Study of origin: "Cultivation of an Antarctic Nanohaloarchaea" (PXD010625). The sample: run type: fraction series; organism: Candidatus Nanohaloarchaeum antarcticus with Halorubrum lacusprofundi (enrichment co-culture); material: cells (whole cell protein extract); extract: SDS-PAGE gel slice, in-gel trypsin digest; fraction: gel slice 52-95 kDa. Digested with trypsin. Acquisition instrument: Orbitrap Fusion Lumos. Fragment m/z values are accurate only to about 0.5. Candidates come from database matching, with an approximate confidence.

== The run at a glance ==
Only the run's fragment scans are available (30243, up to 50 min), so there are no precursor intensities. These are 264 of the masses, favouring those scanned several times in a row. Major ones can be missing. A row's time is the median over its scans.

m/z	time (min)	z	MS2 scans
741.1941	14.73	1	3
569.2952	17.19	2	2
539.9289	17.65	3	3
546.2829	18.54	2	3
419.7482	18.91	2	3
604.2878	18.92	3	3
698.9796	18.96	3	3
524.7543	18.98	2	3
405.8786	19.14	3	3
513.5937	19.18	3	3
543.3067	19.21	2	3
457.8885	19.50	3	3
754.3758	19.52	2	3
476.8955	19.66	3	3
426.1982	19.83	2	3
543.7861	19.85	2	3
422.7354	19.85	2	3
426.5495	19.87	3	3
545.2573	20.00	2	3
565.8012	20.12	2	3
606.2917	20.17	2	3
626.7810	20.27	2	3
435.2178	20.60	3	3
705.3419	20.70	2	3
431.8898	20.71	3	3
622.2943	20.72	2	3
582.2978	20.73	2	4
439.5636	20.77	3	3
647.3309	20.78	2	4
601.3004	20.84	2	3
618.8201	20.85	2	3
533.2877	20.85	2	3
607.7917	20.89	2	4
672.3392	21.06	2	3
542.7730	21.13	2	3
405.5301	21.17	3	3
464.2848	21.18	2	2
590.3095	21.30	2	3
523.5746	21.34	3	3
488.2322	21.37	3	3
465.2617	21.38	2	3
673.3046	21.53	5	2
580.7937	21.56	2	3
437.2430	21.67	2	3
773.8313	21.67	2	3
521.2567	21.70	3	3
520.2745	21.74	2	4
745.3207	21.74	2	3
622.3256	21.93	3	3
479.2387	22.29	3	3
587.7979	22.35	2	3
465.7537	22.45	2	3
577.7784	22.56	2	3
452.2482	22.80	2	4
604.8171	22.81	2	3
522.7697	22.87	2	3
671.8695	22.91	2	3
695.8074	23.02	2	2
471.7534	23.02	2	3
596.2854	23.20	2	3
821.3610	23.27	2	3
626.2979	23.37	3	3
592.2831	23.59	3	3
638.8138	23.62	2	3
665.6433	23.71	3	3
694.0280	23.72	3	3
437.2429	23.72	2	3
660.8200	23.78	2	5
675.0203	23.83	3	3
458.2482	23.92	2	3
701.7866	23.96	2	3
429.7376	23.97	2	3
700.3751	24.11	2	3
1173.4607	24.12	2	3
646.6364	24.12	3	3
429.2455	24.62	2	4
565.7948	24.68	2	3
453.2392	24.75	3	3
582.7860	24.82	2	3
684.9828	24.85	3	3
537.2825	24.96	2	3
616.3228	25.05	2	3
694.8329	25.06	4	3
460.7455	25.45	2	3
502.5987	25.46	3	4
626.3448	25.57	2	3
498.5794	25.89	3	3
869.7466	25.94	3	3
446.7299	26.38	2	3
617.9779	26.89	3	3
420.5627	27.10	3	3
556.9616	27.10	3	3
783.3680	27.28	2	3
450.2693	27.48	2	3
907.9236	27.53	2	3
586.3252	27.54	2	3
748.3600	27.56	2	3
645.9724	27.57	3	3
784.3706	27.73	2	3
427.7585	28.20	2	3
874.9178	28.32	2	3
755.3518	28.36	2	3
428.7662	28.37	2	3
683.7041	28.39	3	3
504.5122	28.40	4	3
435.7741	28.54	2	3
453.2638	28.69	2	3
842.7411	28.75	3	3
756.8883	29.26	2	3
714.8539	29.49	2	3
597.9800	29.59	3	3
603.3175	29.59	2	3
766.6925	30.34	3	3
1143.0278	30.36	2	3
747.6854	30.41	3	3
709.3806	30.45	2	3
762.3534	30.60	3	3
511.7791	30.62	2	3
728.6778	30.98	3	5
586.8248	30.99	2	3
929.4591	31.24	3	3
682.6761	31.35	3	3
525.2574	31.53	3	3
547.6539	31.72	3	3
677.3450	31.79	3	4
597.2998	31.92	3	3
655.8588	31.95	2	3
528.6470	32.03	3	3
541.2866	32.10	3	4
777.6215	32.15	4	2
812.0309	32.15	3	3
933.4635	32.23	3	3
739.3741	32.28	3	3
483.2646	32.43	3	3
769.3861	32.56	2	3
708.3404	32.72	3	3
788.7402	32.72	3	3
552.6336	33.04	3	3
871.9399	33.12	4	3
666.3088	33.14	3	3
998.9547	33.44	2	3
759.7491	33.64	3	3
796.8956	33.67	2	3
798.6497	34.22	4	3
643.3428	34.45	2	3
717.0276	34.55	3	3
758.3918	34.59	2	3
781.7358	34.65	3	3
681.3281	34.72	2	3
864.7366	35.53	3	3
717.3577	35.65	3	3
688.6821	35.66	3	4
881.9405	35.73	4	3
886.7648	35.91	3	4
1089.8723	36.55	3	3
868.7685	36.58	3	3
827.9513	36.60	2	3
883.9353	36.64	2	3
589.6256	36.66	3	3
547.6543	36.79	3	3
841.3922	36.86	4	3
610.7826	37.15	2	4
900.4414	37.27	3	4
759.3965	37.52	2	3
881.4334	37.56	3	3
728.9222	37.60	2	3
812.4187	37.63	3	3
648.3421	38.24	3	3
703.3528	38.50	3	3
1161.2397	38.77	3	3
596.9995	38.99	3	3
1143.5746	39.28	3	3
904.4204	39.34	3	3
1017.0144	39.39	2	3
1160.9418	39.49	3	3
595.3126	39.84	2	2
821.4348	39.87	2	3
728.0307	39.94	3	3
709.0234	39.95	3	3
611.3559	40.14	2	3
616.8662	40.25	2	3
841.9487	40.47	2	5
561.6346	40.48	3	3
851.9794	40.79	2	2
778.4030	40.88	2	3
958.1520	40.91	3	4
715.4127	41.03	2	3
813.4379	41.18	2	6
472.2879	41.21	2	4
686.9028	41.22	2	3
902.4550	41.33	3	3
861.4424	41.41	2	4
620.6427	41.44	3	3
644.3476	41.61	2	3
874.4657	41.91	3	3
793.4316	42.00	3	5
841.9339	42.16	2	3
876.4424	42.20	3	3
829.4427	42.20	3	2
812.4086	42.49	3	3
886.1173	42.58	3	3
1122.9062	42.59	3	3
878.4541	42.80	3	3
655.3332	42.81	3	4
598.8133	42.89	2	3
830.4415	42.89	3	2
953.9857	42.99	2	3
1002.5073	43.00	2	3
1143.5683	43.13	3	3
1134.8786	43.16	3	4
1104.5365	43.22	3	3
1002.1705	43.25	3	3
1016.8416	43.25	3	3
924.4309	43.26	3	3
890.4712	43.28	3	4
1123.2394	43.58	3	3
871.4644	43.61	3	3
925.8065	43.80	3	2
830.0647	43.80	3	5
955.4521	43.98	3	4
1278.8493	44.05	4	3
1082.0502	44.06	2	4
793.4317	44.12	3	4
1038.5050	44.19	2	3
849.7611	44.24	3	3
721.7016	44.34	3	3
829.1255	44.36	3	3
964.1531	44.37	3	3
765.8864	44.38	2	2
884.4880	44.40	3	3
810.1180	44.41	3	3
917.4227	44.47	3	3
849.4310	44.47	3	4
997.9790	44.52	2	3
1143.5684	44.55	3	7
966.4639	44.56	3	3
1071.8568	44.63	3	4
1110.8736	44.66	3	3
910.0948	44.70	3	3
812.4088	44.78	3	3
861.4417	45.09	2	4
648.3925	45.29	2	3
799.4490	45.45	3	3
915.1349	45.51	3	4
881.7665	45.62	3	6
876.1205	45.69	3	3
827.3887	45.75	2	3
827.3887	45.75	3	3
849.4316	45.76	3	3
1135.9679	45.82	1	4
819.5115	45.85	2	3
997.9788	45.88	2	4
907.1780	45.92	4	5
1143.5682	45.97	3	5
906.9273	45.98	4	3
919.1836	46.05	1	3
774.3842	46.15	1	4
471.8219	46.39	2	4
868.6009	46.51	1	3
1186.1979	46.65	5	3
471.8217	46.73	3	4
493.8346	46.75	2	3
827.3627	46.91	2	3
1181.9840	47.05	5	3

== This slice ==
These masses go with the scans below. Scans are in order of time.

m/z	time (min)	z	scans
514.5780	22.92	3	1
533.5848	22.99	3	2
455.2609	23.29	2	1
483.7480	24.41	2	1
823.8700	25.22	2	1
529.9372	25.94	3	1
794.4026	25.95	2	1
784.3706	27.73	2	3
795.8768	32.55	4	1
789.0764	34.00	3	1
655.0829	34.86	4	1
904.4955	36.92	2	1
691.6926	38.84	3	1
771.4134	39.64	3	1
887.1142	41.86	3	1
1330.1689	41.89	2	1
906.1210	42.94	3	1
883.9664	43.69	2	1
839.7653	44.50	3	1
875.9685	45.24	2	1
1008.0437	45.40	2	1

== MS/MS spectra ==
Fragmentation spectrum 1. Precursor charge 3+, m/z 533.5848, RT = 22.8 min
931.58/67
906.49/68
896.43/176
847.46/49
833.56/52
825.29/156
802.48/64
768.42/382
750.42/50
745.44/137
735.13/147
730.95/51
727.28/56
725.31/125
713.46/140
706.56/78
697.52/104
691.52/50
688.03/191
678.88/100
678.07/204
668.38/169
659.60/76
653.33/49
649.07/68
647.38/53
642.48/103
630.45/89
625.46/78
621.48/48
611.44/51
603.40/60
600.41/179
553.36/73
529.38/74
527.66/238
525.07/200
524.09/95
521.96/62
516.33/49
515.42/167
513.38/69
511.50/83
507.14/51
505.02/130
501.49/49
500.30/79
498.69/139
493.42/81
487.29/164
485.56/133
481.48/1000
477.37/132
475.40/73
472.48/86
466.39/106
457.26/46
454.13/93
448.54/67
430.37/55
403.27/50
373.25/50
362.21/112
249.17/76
Peak labels: 515.42 (y4+), 630.45 (y5+), 745.44 (y6+), 931.58 (y8+), 466.39 (y8++), 524.09 (y9++), 659.60 (y11++), 688.03 (y12++), 454.13 (b4+), 553.36 (b5+), 668.38 (b6+), 725.31 (b7+), 485.56 (b9++), 527.66 (p-H2O+++), 516.33 (y4+ isotope)
Peptide: SHGD[Carbamidomethyl]VDGEDDLRVK, 0.40 or [Carbamidomethyl]-SHGDVDGEDDLRVK, 0.30 or SH[Carbamidomethyl]GDVDGEDDLRVK, 0.20 or other, 0.10
The fragments leave the site open.

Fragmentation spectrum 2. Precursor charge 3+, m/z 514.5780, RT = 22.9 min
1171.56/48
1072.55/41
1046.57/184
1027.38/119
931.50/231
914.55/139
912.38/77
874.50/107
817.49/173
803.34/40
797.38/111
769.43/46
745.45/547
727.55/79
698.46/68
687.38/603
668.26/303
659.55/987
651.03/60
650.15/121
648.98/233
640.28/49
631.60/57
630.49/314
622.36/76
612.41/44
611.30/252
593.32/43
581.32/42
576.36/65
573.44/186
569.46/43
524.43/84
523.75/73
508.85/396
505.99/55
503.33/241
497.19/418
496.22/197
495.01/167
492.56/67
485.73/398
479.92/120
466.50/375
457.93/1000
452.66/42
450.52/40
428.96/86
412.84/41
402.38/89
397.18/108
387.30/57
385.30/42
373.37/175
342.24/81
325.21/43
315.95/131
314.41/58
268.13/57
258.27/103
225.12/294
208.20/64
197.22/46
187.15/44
Peak labels: 402.38 (y3+), 258.27 (y4++), 630.49 (y5+), 315.95 (y5++), 745.45 (y6+), 373.37 (y6++), 874.50 (y7+), 931.50 (y8+), 466.50 (y8++), 1046.57 (y9+), 523.75 (y9++), 573.44 (y10++), 659.55 (y12++), 485.73 (y13+++), 225.12 (b2+), 397.18 (b4+), 496.22 (b5+), 611.30 (b6+), 668.26 (b7+), 797.38 (b8+), 912.38 (b9+), 1027.38 (b10+), 648.98 (b12++), 698.46 (b13++), 385.30 (y3-NH3+), 428.96 (y7-H2O++), 593.32 (b6-H2O+), 197.22 (a2+), 508.85 (p-H2O+++), 631.60 (y5+ isotope)
Peptide: SHGDVDGEDDLRVK, 0.99

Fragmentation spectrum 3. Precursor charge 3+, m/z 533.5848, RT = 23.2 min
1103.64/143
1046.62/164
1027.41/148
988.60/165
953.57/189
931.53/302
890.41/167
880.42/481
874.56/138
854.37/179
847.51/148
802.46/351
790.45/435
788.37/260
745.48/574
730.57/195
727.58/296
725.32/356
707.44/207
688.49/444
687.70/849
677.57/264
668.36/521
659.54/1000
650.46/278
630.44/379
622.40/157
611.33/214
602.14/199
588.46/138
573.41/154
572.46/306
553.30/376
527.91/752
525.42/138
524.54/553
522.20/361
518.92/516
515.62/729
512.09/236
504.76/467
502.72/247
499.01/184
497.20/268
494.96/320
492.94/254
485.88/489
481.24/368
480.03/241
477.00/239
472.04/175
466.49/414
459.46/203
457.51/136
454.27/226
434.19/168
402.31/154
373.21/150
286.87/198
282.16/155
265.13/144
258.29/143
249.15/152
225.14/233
Peak labels: none made
Peptide: none found

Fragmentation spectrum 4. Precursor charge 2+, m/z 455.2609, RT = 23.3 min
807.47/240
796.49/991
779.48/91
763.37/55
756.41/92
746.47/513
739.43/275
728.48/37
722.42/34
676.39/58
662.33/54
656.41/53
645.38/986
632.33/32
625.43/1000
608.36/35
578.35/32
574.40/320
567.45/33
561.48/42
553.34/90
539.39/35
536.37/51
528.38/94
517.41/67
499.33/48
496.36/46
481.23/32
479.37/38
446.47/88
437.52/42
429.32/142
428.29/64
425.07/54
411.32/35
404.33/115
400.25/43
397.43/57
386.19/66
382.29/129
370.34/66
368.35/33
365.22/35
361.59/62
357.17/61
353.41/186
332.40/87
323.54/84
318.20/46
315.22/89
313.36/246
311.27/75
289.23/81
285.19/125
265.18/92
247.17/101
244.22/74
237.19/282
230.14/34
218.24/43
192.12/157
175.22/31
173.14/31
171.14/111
Peak labels: 244.22 (y2+), 315.22 (y3+), 429.32 (y4+), 528.38 (y5+), 625.43 (y6+), 313.36 (y6++), 739.43 (y7+), 796.49 (y8+), 171.14 (b2+), 285.19 (b3+), 382.29 (b4+), 481.23 (b5+), 763.37 (b8+), 411.32 (y4-H2O+), 608.36 (y6-NH3+), 722.42 (y7-NH3+), 779.48 (y8-NH3+), 365.22 (b4-NH3+), 578.35 (b6-NH3+), 746.47 (b8-NH3+), 446.47 (p-H2O++)
Peptide: IGNPVNAPK, 0.99

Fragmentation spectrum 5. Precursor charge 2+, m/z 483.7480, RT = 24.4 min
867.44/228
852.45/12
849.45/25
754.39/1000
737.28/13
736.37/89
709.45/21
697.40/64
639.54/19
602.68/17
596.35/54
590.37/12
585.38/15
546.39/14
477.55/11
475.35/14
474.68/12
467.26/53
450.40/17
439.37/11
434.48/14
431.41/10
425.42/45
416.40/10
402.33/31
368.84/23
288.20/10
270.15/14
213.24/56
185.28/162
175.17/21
Peak labels: 175.17 (y1+), 467.26 (y3+), 596.35 (y4+), 697.40 (y5+), 754.39 (y6+), 867.44 (y7+), 213.24 (b2+), 736.37 (y6-H2O+), 368.84 (y6-H2O++), 849.45 (y7-H2O+), 425.42 (y7-H2O++), 185.28 (a2+)
Peptide: VLGTEYER, 0.99

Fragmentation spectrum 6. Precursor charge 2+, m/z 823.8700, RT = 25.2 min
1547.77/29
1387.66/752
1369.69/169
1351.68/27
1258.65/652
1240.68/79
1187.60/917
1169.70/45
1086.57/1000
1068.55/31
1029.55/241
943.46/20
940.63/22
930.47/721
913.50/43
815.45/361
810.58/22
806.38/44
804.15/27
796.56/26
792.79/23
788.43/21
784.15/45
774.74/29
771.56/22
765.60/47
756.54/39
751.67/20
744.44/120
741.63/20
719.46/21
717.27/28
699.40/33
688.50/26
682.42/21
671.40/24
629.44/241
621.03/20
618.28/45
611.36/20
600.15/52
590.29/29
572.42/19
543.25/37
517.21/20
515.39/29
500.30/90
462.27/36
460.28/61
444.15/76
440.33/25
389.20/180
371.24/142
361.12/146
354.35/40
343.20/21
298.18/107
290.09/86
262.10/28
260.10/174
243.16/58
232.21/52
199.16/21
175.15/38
Peak labels: 175.15 (y1+), 371.24 (y3+), 500.30 (y4+), 629.44 (y5+), 744.44 (y6+), 815.45 (y7+), 930.47 (y8+), 1029.55 (y9+), 515.39 (y9++), 1086.57 (y10+), 1187.60 (y11+), 1258.65 (y12+), 1387.66 (y13+), 1547.77 (y14+), 260.10 (b2+), 389.20 (b3+), 460.28 (b4+), 618.28 (b6+), 717.27 (b7+), 354.35 (y3-NH3+), 611.36 (y5-H2O+), 913.50 (y8-NH3+), 1068.55 (y10-H2O+), 1169.70 (y11-H2O+), 1240.68 (y12-H2O+), 1369.69 (y13-H2O+), 243.16 (b2-NH3+), 543.25 (b5-H2O+), 600.15 (b6-H2O+), 699.40 (b7-H2O+), 232.21 (a2+), 361.12 (a3+), 590.29 (a6+)
Peptide: VC[Carbamidomethyl]EATGVDADEEPVR, 0.99

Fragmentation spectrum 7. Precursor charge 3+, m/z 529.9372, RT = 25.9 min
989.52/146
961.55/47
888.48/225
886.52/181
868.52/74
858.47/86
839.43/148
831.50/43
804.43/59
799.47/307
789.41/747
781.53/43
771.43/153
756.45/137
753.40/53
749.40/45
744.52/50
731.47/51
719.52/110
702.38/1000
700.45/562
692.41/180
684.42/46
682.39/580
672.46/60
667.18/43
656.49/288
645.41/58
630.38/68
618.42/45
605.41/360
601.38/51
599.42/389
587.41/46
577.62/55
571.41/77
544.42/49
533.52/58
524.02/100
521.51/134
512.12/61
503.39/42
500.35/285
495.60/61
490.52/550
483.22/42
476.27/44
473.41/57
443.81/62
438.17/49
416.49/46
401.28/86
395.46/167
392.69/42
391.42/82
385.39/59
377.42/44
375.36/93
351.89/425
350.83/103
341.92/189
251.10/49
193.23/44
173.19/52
Peak labels: 375.36 (y3+), 490.52 (y4+), 605.41 (y5+), 702.38 (y6+), 351.89 (y6++), 789.41 (y7+), 395.46 (y7++), 888.48 (y8+), 989.52 (y9+), 401.28 (b3+), 500.35 (b4+), 599.42 (b5+), 700.45 (b6+), 350.83 (b6++), 799.47 (b7+), 886.52 (b8+), 443.81 (b8++), 587.41 (y5-H2O+), 684.42 (y6-H2O+), 771.43 (y7-H2O+), 682.39 (b6-H2O+), 341.92 (b6-H2O++), 781.53 (b7-H2O+), 391.42 (b7-H2O++), 868.52 (b8-H2O+), 571.41 (a5+), 672.46 (a6+), 524.02 (p-H2O+++)
Peptide: REDVVTVSPDDTVR, 0.99

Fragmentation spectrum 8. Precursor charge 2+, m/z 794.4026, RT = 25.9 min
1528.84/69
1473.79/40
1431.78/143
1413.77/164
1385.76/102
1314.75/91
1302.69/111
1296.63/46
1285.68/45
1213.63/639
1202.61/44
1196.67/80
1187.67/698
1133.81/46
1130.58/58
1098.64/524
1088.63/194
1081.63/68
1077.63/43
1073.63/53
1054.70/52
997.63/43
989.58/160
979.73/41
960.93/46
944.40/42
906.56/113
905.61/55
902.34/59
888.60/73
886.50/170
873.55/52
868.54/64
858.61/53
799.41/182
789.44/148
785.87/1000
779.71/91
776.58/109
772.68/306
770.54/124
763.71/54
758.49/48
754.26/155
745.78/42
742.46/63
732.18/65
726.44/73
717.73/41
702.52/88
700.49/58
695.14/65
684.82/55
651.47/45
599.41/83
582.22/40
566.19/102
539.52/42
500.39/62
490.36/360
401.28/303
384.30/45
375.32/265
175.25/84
The same neutral mass as scan 7, at another charge and at about the same time. Shared peaks include scan 7's b7+, b8+, y3+, y4+, y6+, y7+, y8+ and y9+.
Peak labels: 175.25 (y1+), 375.32 (y3+), 490.36 (y4+), 702.52 (y6+), 789.44 (y7+), 888.60 (y8+), 989.58 (y9+), 1088.63 (y10+), 1187.67 (y11+), 1302.69 (y12+), 1431.78 (y13+), 401.28 (b3+), 500.39 (b4+), 599.41 (b5+), 700.49 (b6+), 799.41 (b7+), 886.50 (b8+), 1098.64 (b10+), 1213.63 (b11+), 1314.75 (b12+), 1413.77 (b13+), 1285.68 (y12-NH3+), 384.30 (b3-NH3+), 868.54 (b8-H2O+), 1081.63 (b10-NH3+), 1196.67 (b11-NH3+), 1296.63 (b12-H2O+), 858.61 (a8+), 1385.76 (a13+), 785.87 (p-H2O++)
Peptide: REDVVTVSPDDTVR, 0.99

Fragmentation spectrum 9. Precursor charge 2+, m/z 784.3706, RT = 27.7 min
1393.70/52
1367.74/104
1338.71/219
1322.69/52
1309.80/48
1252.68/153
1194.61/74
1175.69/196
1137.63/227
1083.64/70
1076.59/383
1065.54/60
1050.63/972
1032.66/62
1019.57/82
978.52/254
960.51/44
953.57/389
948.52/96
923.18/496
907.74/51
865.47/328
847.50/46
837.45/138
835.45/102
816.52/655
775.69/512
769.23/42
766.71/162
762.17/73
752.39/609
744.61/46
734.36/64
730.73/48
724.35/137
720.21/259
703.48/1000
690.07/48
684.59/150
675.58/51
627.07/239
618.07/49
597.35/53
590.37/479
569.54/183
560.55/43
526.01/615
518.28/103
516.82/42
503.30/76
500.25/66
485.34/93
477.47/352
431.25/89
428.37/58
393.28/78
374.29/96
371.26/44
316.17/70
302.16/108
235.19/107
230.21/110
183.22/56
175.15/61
Peak labels: 175.15 (y1+), 374.29 (y3+), 503.30 (y4+), 590.37 (y5+), 703.48 (y6+), 816.52 (y7+), 953.57 (y8+), 477.47 (y8++), 1050.63 (y9+), 526.01 (y9++), 1137.63 (y10+), 569.54 (y10++), 1252.68 (y11+), 627.07 (y11++), 1367.74 (y12+), 684.59 (y12++), 720.21 (y13++), 316.17 (b3+), 431.25 (b4+), 518.28 (b5+), 752.39 (b7+), 865.47 (b8+), 978.52 (b9+), 1065.54 (b10+), 1194.61 (b11+), 1322.69 (b12+), 1393.70 (b13+), 485.34 (y4-H2O+), 1032.66 (y9-H2O+), 516.82 (y9-H2O++), 183.22 (b2-H2O+), 500.25 (b5-H2O+), 597.35 (b6-H2O+), 734.36 (b7-H2O+), 847.50 (b8-H2O+), 960.51 (b9-H2O+), 724.35 (a7+), 837.45 (a8+), 775.69 (p-H2O++)
Peptide: [Acetyl]-SADDSPHILSEQAR, 0.99

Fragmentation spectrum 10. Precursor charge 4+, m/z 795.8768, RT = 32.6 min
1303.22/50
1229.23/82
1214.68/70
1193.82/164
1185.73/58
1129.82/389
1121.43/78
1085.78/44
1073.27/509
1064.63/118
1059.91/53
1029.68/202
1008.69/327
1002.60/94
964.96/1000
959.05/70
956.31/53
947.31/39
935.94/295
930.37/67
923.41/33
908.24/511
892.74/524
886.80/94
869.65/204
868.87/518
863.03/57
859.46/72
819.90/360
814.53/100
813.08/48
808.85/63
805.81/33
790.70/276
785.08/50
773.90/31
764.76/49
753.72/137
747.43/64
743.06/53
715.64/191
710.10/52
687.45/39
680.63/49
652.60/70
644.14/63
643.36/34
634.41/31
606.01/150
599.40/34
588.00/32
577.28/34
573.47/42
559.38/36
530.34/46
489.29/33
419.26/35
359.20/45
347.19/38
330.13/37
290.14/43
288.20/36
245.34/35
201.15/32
Peak labels: 288.20 (y2+), 588.00 (y11++), 773.90 (y14++), 859.46 (y16++), 908.24 (y17++), 606.01 (y17+++), 964.96 (y18++), 1029.68 (y19++), 1073.27 (y20++), 715.64 (y20+++), 1129.82 (y21++), 753.72 (y21+++), 1193.82 (y22++), 1229.23 (y23++), 819.90 (y23+++), 868.87 (y24+++), 892.74 (y25+++), 935.94 (y26+++), 290.14 (b3+), 577.28 (b6+), 923.41 (b9+), 359.20 (b4-H2O+), 886.80 (y25-H2O+++ or y25-NH3+++)
Peptide: SAMSEAFAQLSENPGNKDEAESARAEATLR, 0.99

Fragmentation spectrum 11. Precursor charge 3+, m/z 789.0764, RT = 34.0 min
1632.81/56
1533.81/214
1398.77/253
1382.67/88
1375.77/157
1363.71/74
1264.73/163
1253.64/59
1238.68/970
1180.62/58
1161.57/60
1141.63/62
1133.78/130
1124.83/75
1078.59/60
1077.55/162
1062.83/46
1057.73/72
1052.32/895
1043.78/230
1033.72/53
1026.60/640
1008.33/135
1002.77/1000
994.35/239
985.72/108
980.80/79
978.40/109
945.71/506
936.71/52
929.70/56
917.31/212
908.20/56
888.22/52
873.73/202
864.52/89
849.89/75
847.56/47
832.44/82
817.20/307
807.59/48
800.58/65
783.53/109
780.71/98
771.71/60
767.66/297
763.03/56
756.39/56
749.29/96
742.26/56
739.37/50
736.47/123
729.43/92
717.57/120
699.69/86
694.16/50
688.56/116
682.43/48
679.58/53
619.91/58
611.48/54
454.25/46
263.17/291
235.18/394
Peak labels: 729.43 (y6+), 800.58 (y7+), 1026.60 (y9+), 1141.63 (y10+), 1238.68 (y11+), 619.91 (y11++), 1375.77 (y12+), 688.56 (y12++), 739.37 (y13++), 1533.81 (y14+), 767.66 (y14++), 1632.81 (y15+), 817.20 (y15++), 873.73 (y16++), 917.31 (y17++), 945.71 (y18++), 1002.77 (y19++), 1052.32 (y20++), 1133.78 (y21++), 756.39 (y21+++), 263.17 (b2+), 832.44 (b8+), 679.58 (y12-H2O++), 864.52 (y16-H2O++), 908.20 (y17-H2O++), 936.71 (y18-H2O++), 235.18 (a2+)
Peptide: VYVNGSLVGTHPDPEALAEQIR, 0.99

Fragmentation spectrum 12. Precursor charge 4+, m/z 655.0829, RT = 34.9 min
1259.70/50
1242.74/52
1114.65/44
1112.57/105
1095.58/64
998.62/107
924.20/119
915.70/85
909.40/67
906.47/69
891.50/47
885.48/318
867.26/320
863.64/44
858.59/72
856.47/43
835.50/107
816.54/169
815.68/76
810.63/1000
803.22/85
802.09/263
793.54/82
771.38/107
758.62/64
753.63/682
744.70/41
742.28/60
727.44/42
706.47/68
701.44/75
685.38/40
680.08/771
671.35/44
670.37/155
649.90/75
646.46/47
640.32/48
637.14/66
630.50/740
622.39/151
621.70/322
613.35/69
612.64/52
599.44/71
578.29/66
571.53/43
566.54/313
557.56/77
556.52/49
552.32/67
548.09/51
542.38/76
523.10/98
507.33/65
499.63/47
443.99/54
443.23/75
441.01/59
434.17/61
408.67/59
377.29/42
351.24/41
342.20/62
Peak labels: 701.44 (y6+), 351.24 (y6++), 816.54 (y7+), 523.10 (y9++), 566.54 (y10++), 753.63 (y13++), 810.63 (y14++), 867.26 (y15++), 924.20 (y16++), 342.20 (b3+), 542.38 (b5+), 599.44 (b6+), 670.37 (b7+), 771.38 (b8+), 885.48 (b9+), 443.23 (b9++), 998.62 (b10+), 1112.57 (b11+), 630.50 (b12++), 1095.58 (b11-NH3+), 680.08 (y12++ or b13++), 671.35 (b7+ isotope)
Peptide: FGHVTGATNLNFVQSIDDEAGRLR, 0.99

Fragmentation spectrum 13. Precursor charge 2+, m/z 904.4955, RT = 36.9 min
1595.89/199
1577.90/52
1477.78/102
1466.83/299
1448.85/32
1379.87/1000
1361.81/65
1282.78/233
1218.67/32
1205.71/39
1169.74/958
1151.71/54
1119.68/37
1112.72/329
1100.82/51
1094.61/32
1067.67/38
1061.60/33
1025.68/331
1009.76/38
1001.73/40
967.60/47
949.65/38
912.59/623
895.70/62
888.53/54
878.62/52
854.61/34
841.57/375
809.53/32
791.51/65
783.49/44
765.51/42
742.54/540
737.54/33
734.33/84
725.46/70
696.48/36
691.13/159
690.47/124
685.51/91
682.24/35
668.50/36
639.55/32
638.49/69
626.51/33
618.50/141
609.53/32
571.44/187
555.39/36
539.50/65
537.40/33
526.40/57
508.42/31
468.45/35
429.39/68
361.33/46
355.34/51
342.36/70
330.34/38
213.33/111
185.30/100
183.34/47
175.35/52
Peak labels: 175.35 (y1+), 361.33 (y3+), 571.44 (y5+), 685.51 (y6+), 742.54 (y7+), 841.57 (y8+), 912.59 (y9+), 1025.68 (y10+), 1112.72 (y11+), 1169.74 (y12+), 1282.78 (y13+), 1379.87 (y14+), 690.47 (y14++), 1466.83 (y15+), 734.33 (y15++), 1595.89 (y16+), 213.33 (b2+), 342.36 (b3+), 429.39 (b4+), 526.40 (b5+), 696.48 (b7+), 783.49 (b8+), 967.60 (b10+), 725.46 (y7-NH3+), 1094.61 (y11-H2O+), 1151.71 (y12-H2O+), 1361.81 (y14-H2O+), 1448.85 (y15-H2O+), 1577.90 (y16-H2O+), 508.42 (b5-H2O+), 765.51 (b8-H2O+), 878.62 (b9-H2O+), 949.65 (b10-H2O+), 185.30 (a2+)
Peptide: VLESPLGSLAVGNPIADR, 0.99

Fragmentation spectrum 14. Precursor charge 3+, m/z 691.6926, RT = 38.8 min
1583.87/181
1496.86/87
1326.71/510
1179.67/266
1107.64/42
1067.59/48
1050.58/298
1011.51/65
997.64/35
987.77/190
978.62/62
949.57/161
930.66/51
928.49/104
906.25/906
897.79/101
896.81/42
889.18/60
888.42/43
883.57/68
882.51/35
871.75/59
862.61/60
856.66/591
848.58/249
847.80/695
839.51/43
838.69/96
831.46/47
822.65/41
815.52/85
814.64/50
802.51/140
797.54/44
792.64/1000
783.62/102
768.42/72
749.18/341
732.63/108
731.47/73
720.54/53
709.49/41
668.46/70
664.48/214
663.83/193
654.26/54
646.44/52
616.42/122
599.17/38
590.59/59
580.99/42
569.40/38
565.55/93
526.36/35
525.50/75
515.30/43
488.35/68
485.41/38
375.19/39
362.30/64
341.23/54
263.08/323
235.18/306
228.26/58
Peak labels: 375.19 (y3+), 488.35 (y4+), 616.42 (y5+), 731.47 (y6+), 802.51 (y7+), 949.57 (y8+), 1050.58 (y9+), 1179.67 (y10+), 590.59 (y10++), 1326.71 (y11+), 663.83 (y11++), 1496.86 (y13+), 749.18 (y13++), 1583.87 (y14+), 792.64 (y14++), 856.66 (y15++), 906.25 (y16++), 987.77 (y17++), 263.08 (b2+), 362.30 (b3+), 783.62 (y14-H2O++), 565.55 (y15-H2O+++), 978.62 (y17-H2O++), 1107.64 (b10-NH3+), 235.18 (a2+)
Peptide: VYVQSGIFETFADKLAER, 0.99

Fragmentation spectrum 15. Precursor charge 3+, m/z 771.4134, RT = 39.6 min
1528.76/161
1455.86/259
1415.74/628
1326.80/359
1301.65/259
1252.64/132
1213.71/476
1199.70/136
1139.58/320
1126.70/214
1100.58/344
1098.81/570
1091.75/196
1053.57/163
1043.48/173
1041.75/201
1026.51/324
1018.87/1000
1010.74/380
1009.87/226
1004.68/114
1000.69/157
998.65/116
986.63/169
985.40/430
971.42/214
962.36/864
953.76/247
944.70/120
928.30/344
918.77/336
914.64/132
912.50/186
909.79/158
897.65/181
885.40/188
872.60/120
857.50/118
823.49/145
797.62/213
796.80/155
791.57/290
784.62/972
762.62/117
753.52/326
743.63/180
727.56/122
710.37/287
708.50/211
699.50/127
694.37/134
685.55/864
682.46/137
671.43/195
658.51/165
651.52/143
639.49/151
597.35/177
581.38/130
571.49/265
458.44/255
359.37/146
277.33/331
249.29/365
Peak labels: 359.37 (y3+), 458.44 (y4+), 571.49 (y5+), 685.55 (y6+), 784.62 (y7+), 897.65 (y8+), 1126.70 (y10+), 1213.71 (y11+), 1326.80 (y12+), 1455.86 (y13+), 918.77 (y17++), 962.36 (y18++), 1018.87 (y19++), 277.33 (b2+), 857.50 (b8+), 1301.65 (b12+), 651.52 (b12++), 1415.74 (b13+), 708.50 (b13++), 1528.76 (b14+), 928.30 (b17++), 909.79 (y17-H2O++), 699.50 (b13-H2O++), 249.29 (a2+)
Peptide: IYISGGEHELSDNIVNLVLAR, 0.99

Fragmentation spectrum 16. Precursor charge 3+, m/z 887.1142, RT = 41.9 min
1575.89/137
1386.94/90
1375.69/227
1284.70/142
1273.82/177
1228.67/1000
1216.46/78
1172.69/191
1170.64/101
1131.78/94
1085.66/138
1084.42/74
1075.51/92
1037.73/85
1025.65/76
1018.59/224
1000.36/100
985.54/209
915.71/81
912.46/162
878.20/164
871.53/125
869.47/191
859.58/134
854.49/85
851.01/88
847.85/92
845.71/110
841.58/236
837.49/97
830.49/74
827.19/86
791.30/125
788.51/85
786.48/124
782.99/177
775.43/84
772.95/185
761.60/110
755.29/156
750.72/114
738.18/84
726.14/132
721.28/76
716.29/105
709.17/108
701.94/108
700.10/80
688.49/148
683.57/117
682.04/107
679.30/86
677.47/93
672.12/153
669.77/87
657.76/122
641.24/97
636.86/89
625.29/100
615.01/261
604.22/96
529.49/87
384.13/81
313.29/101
Peak labels: 775.43 (y7+), 1018.59 (y9+), 1131.78 (y10+), 1228.67 (y11+), 615.01 (y11++), 1375.69 (y12+), 688.49 (y12++), 1575.89 (y14+), 788.51 (y14++), 313.29 (b3+), 625.29 (b7+), 985.54 (b10+), 1084.42 (b11+), 1284.70 (b13+), 871.53 (y8-H2O+)
Peptide: NVVALGAAC[Carbamidomethyl]EVAEFPIENLDSALEK, 0.90

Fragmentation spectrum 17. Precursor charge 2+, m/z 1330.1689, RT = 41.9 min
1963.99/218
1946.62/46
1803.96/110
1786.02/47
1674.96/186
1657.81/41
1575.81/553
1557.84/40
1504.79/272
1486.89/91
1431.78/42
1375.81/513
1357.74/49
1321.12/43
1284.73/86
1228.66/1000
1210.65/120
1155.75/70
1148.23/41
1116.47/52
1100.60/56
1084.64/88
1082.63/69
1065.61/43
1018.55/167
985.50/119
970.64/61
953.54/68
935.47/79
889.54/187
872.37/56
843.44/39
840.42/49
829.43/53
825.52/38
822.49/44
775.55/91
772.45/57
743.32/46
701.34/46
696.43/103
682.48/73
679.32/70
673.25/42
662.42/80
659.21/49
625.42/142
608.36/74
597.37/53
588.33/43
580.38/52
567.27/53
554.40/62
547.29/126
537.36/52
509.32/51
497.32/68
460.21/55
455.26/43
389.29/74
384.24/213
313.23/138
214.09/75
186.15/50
Same neutral mass as scan 16, in a different charge state and at about the same time. Shared peaks include that scan's b10+, b11+, b13+, y7+, y9+, y11+, y12+ and y14+.
Peak labels: 389.29 (y3+), 460.21 (y4+), 547.29 (y5+), 662.42 (y6+), 775.55 (y7+), 889.54 (y8+), 1018.55 (y9+), 1228.66 (y11+), 1375.81 (y12+), 1504.79 (y13+), 1575.81 (y14+), 1674.96 (y15+), 1803.96 (y16+), 1963.99 (y17+), 214.09 (b2+), 313.23 (b3+), 384.24 (b4+), 497.32 (b5+), 554.40 (b6+), 625.42 (b7+), 696.43 (b8+), 985.50 (b10+), 1084.64 (b11+), 1155.75 (b12+), 1284.73 (b13+), 1431.78 (b14+), 1210.65 (y11-H2O+), 1357.74 (y12-H2O+), 1486.89 (y13-H2O+), 1557.84 (y14-H2O+), 1657.81 (y15-NH3+), 1786.02 (y16-H2O+), 537.36 (b6-NH3+), 608.36 (b7-NH3+), 186.15 (a2+), 597.37 (a7+), 1321.12 (p-H2O++)
Peptide: NVVALGAAC[Carbamidomethyl]EVAEFPIENLDSALEK, 0.99

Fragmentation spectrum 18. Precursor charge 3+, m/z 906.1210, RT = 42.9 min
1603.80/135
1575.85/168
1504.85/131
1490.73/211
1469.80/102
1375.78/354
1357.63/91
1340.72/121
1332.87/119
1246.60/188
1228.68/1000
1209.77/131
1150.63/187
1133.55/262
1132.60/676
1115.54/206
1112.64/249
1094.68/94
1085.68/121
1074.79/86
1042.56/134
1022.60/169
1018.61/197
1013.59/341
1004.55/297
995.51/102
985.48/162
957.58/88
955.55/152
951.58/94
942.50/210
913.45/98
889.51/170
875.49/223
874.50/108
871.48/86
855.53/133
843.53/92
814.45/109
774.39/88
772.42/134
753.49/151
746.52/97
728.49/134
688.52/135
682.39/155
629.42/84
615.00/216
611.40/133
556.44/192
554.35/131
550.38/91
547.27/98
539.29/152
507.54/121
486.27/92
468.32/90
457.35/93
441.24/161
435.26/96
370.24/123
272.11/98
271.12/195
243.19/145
Against scan 17, the neutral mass is about 57.02 Da heavier. Recurring here: scan 17's y5+, y8+, y9+, y11+, y12+, y13+ and y14+. Shifted by that mass: scan 17's b2+ to 271.12, b3+ to 370.24, b4+ to 441.24, b5+ to 554.35, b6+ to 611.40.
Peak labels: 547.27 (y5+), 889.51 (y8+), 1018.61 (y9+), 1228.68 (y11+), 615.00 (y11++), 1375.78 (y12+), 688.52 (y12++), 1504.85 (y13+), 1575.85 (y14+), 271.12 (b2+), 370.24 (b3+), 441.24 (b4+), 554.35 (b5+), 611.40 (b6+), 682.39 (b7+), 753.49 (b8+), 913.45 (b9+), 1042.56 (b10+), 1085.68 (b20++), 871.48 (y8-H2O+), 243.19 (a2+)
Peptide: [Carbamidomethyl]-NVVALGAAC[Carbamidomethyl]EVAEFPIENLDSALEK, 0.70 or other, 0.30

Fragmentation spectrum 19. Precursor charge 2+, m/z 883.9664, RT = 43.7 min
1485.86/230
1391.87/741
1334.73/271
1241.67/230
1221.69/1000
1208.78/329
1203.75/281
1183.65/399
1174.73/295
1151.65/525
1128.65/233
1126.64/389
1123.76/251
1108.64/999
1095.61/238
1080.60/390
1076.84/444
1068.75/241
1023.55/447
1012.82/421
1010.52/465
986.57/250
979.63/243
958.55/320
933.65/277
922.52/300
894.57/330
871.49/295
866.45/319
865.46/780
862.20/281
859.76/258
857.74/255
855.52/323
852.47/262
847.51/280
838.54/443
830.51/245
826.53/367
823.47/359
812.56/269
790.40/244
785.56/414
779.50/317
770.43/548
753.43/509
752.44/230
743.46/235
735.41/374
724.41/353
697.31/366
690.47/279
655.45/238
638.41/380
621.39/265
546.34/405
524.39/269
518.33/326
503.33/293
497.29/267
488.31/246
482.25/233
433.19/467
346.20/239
Peak labels: 503.33 (y5+), 779.50 (y7+), 894.57 (y8+), 1108.64 (y10+), 1221.69 (y11+), 1334.73 (y12+), 1391.87 (y13+), 826.53 (y15++), 433.19 (b4+), 546.34 (b5+), 1151.65 (b10+), 1203.75 (y11-H2O+), 743.46 (b7-NH3+), 855.52 (b8-H2O+), 518.33 (a5+)
Peptide: DLM[Oxidation]GLLTLDYLDVAAK, 0.99

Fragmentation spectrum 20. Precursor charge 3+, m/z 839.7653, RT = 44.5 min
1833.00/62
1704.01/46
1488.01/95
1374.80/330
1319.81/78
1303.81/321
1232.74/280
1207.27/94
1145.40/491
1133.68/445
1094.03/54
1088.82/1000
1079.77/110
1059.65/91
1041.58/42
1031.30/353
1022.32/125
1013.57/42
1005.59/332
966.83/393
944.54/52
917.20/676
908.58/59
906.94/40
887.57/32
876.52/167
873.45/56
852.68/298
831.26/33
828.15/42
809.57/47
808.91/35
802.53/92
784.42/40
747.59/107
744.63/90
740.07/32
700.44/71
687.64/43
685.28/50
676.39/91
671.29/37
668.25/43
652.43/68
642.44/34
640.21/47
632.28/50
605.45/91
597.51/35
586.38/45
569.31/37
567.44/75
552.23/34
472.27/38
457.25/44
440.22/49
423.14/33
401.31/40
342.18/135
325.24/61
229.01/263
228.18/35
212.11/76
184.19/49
Peak labels: 401.31 (y3+), 605.45 (y5+), 676.39 (y6+), 747.59 (y7+), 876.52 (y8+), 1005.59 (y9+), 1133.68 (y10+), 567.44 (y10++), 1232.74 (y11+), 1303.81 (y12+), 652.43 (y12++), 1374.80 (y13+), 1488.01 (y14+), 744.63 (y14++), 808.91 (y15++), 1704.01 (y16+), 852.68 (y16++), 1833.00 (y17+), 917.20 (y17++), 966.83 (y18++), 1031.30 (y19++), 1088.82 (y20++), 1145.40 (y21++), 229.01 (b2+), 342.18 (b3+), 457.25 (b4+), 586.38 (b5+), 685.28 (b6+), 1022.32 (y19-H2O++), 1079.77 (y20-H2O++), 212.11 (b2-NH3+), 325.24 (b3-NH3+), 440.22 (b4-NH3+), 569.31 (b5-NH3+), 668.25 (b6-NH3+), 873.45 (a8+)
Peptide: NNLDEVESELAAVKEEAAGFLLR, 0.99

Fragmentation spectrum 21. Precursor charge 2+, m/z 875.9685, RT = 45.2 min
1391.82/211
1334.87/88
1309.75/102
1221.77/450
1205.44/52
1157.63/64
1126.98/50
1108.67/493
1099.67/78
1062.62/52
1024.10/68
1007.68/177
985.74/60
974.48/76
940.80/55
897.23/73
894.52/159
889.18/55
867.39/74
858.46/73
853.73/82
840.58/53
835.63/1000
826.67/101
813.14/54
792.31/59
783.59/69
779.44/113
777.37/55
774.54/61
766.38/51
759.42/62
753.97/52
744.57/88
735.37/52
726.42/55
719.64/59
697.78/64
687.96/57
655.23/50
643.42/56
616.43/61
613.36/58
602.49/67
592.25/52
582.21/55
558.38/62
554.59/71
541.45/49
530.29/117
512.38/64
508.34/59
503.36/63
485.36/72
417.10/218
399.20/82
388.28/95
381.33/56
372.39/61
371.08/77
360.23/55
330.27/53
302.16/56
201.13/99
Relative to scan 19, this peptide measures about 16.00 Da lighter. Recurring here: that scan's y5+, y7+, y8+, y10+, y11+, y12+ and y13+. Moved by the same mass: scan 19's b4+ to 417.10, b5+ to 530.29.
Peak labels: 388.28 (y4+), 503.36 (y5+), 616.43 (y6+), 779.44 (y7+), 894.52 (y8+), 1007.68 (y9+), 1108.67 (y10+), 1221.77 (y11+), 1334.87 (y12+), 1391.82 (y13+), 360.23 (b3+), 417.10 (b4+), 530.29 (b5+), 643.42 (b6+), 744.57 (b7+), 485.36 (y5-H2O+), 399.20 (b4-H2O+), 512.38 (b5-H2O+), 726.42 (b7-H2O+), 201.13 (a2+ or y2-NH3+)
Peptide: DLMGLLTLDYLDVAAK, 0.99

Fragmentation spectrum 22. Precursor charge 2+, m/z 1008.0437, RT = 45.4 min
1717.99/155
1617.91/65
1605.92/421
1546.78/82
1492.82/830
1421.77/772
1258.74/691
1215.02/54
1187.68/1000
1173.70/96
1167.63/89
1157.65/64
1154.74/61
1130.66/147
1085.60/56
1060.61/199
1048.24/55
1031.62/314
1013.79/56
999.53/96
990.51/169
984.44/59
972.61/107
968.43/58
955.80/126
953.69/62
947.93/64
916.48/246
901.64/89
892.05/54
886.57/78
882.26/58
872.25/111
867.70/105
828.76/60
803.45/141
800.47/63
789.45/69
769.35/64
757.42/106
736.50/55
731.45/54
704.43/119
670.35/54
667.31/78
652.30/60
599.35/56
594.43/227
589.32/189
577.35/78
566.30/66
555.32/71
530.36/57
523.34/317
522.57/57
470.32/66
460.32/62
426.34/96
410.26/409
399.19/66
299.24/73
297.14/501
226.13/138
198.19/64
Peak labels: none made
Peptide: unknown

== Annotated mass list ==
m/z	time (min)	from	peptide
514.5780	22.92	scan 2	SHGDVDGEDDLRVK
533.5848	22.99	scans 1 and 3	SHGD[Carbamidomethyl]VDGEDDLRVK (site uncertain)
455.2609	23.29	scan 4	IGNPVNAPK
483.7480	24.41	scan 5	VLGTEYER
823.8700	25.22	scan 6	VC[Carbamidomethyl]EATGVDADEEPVR
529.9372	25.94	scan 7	REDVVTVSPDDTVR
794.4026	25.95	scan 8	REDVVTVSPDDTVR
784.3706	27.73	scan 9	[Acetyl]-SADDSPHILSEQAR
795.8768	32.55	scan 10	SAMSEAFAQLSENPGNKDEAESARAEATLR
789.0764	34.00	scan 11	VYVNGSLVGTHPDPEALAEQIR
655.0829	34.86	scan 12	FGHVTGATNLNFVQSIDDEAGRLR
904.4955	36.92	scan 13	VLESPLGSLAVGNPIADR
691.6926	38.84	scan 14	VYVQSGIFETFADKLAER
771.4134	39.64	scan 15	IYISGGEHELSDNIVNLVLAR
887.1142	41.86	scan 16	NVVALGAAC[Carbamidomethyl]EVAEFPIENLDSALEK
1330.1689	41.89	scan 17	NVVALGAAC[Carbamidomethyl]EVAEFPIENLDSALEK
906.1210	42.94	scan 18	[Carbamidomethyl]-NVVALGAAC[Carbamidomethyl]EVAEFPIENLDSALEK (uncertain)
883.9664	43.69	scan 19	DLM[Oxidation]GLLTLDYLDVAAK
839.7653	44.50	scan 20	NNLDEVESELAAVKEEAAGFLLR
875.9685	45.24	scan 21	DLMGLLTLDYLDVAAK
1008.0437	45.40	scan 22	unknown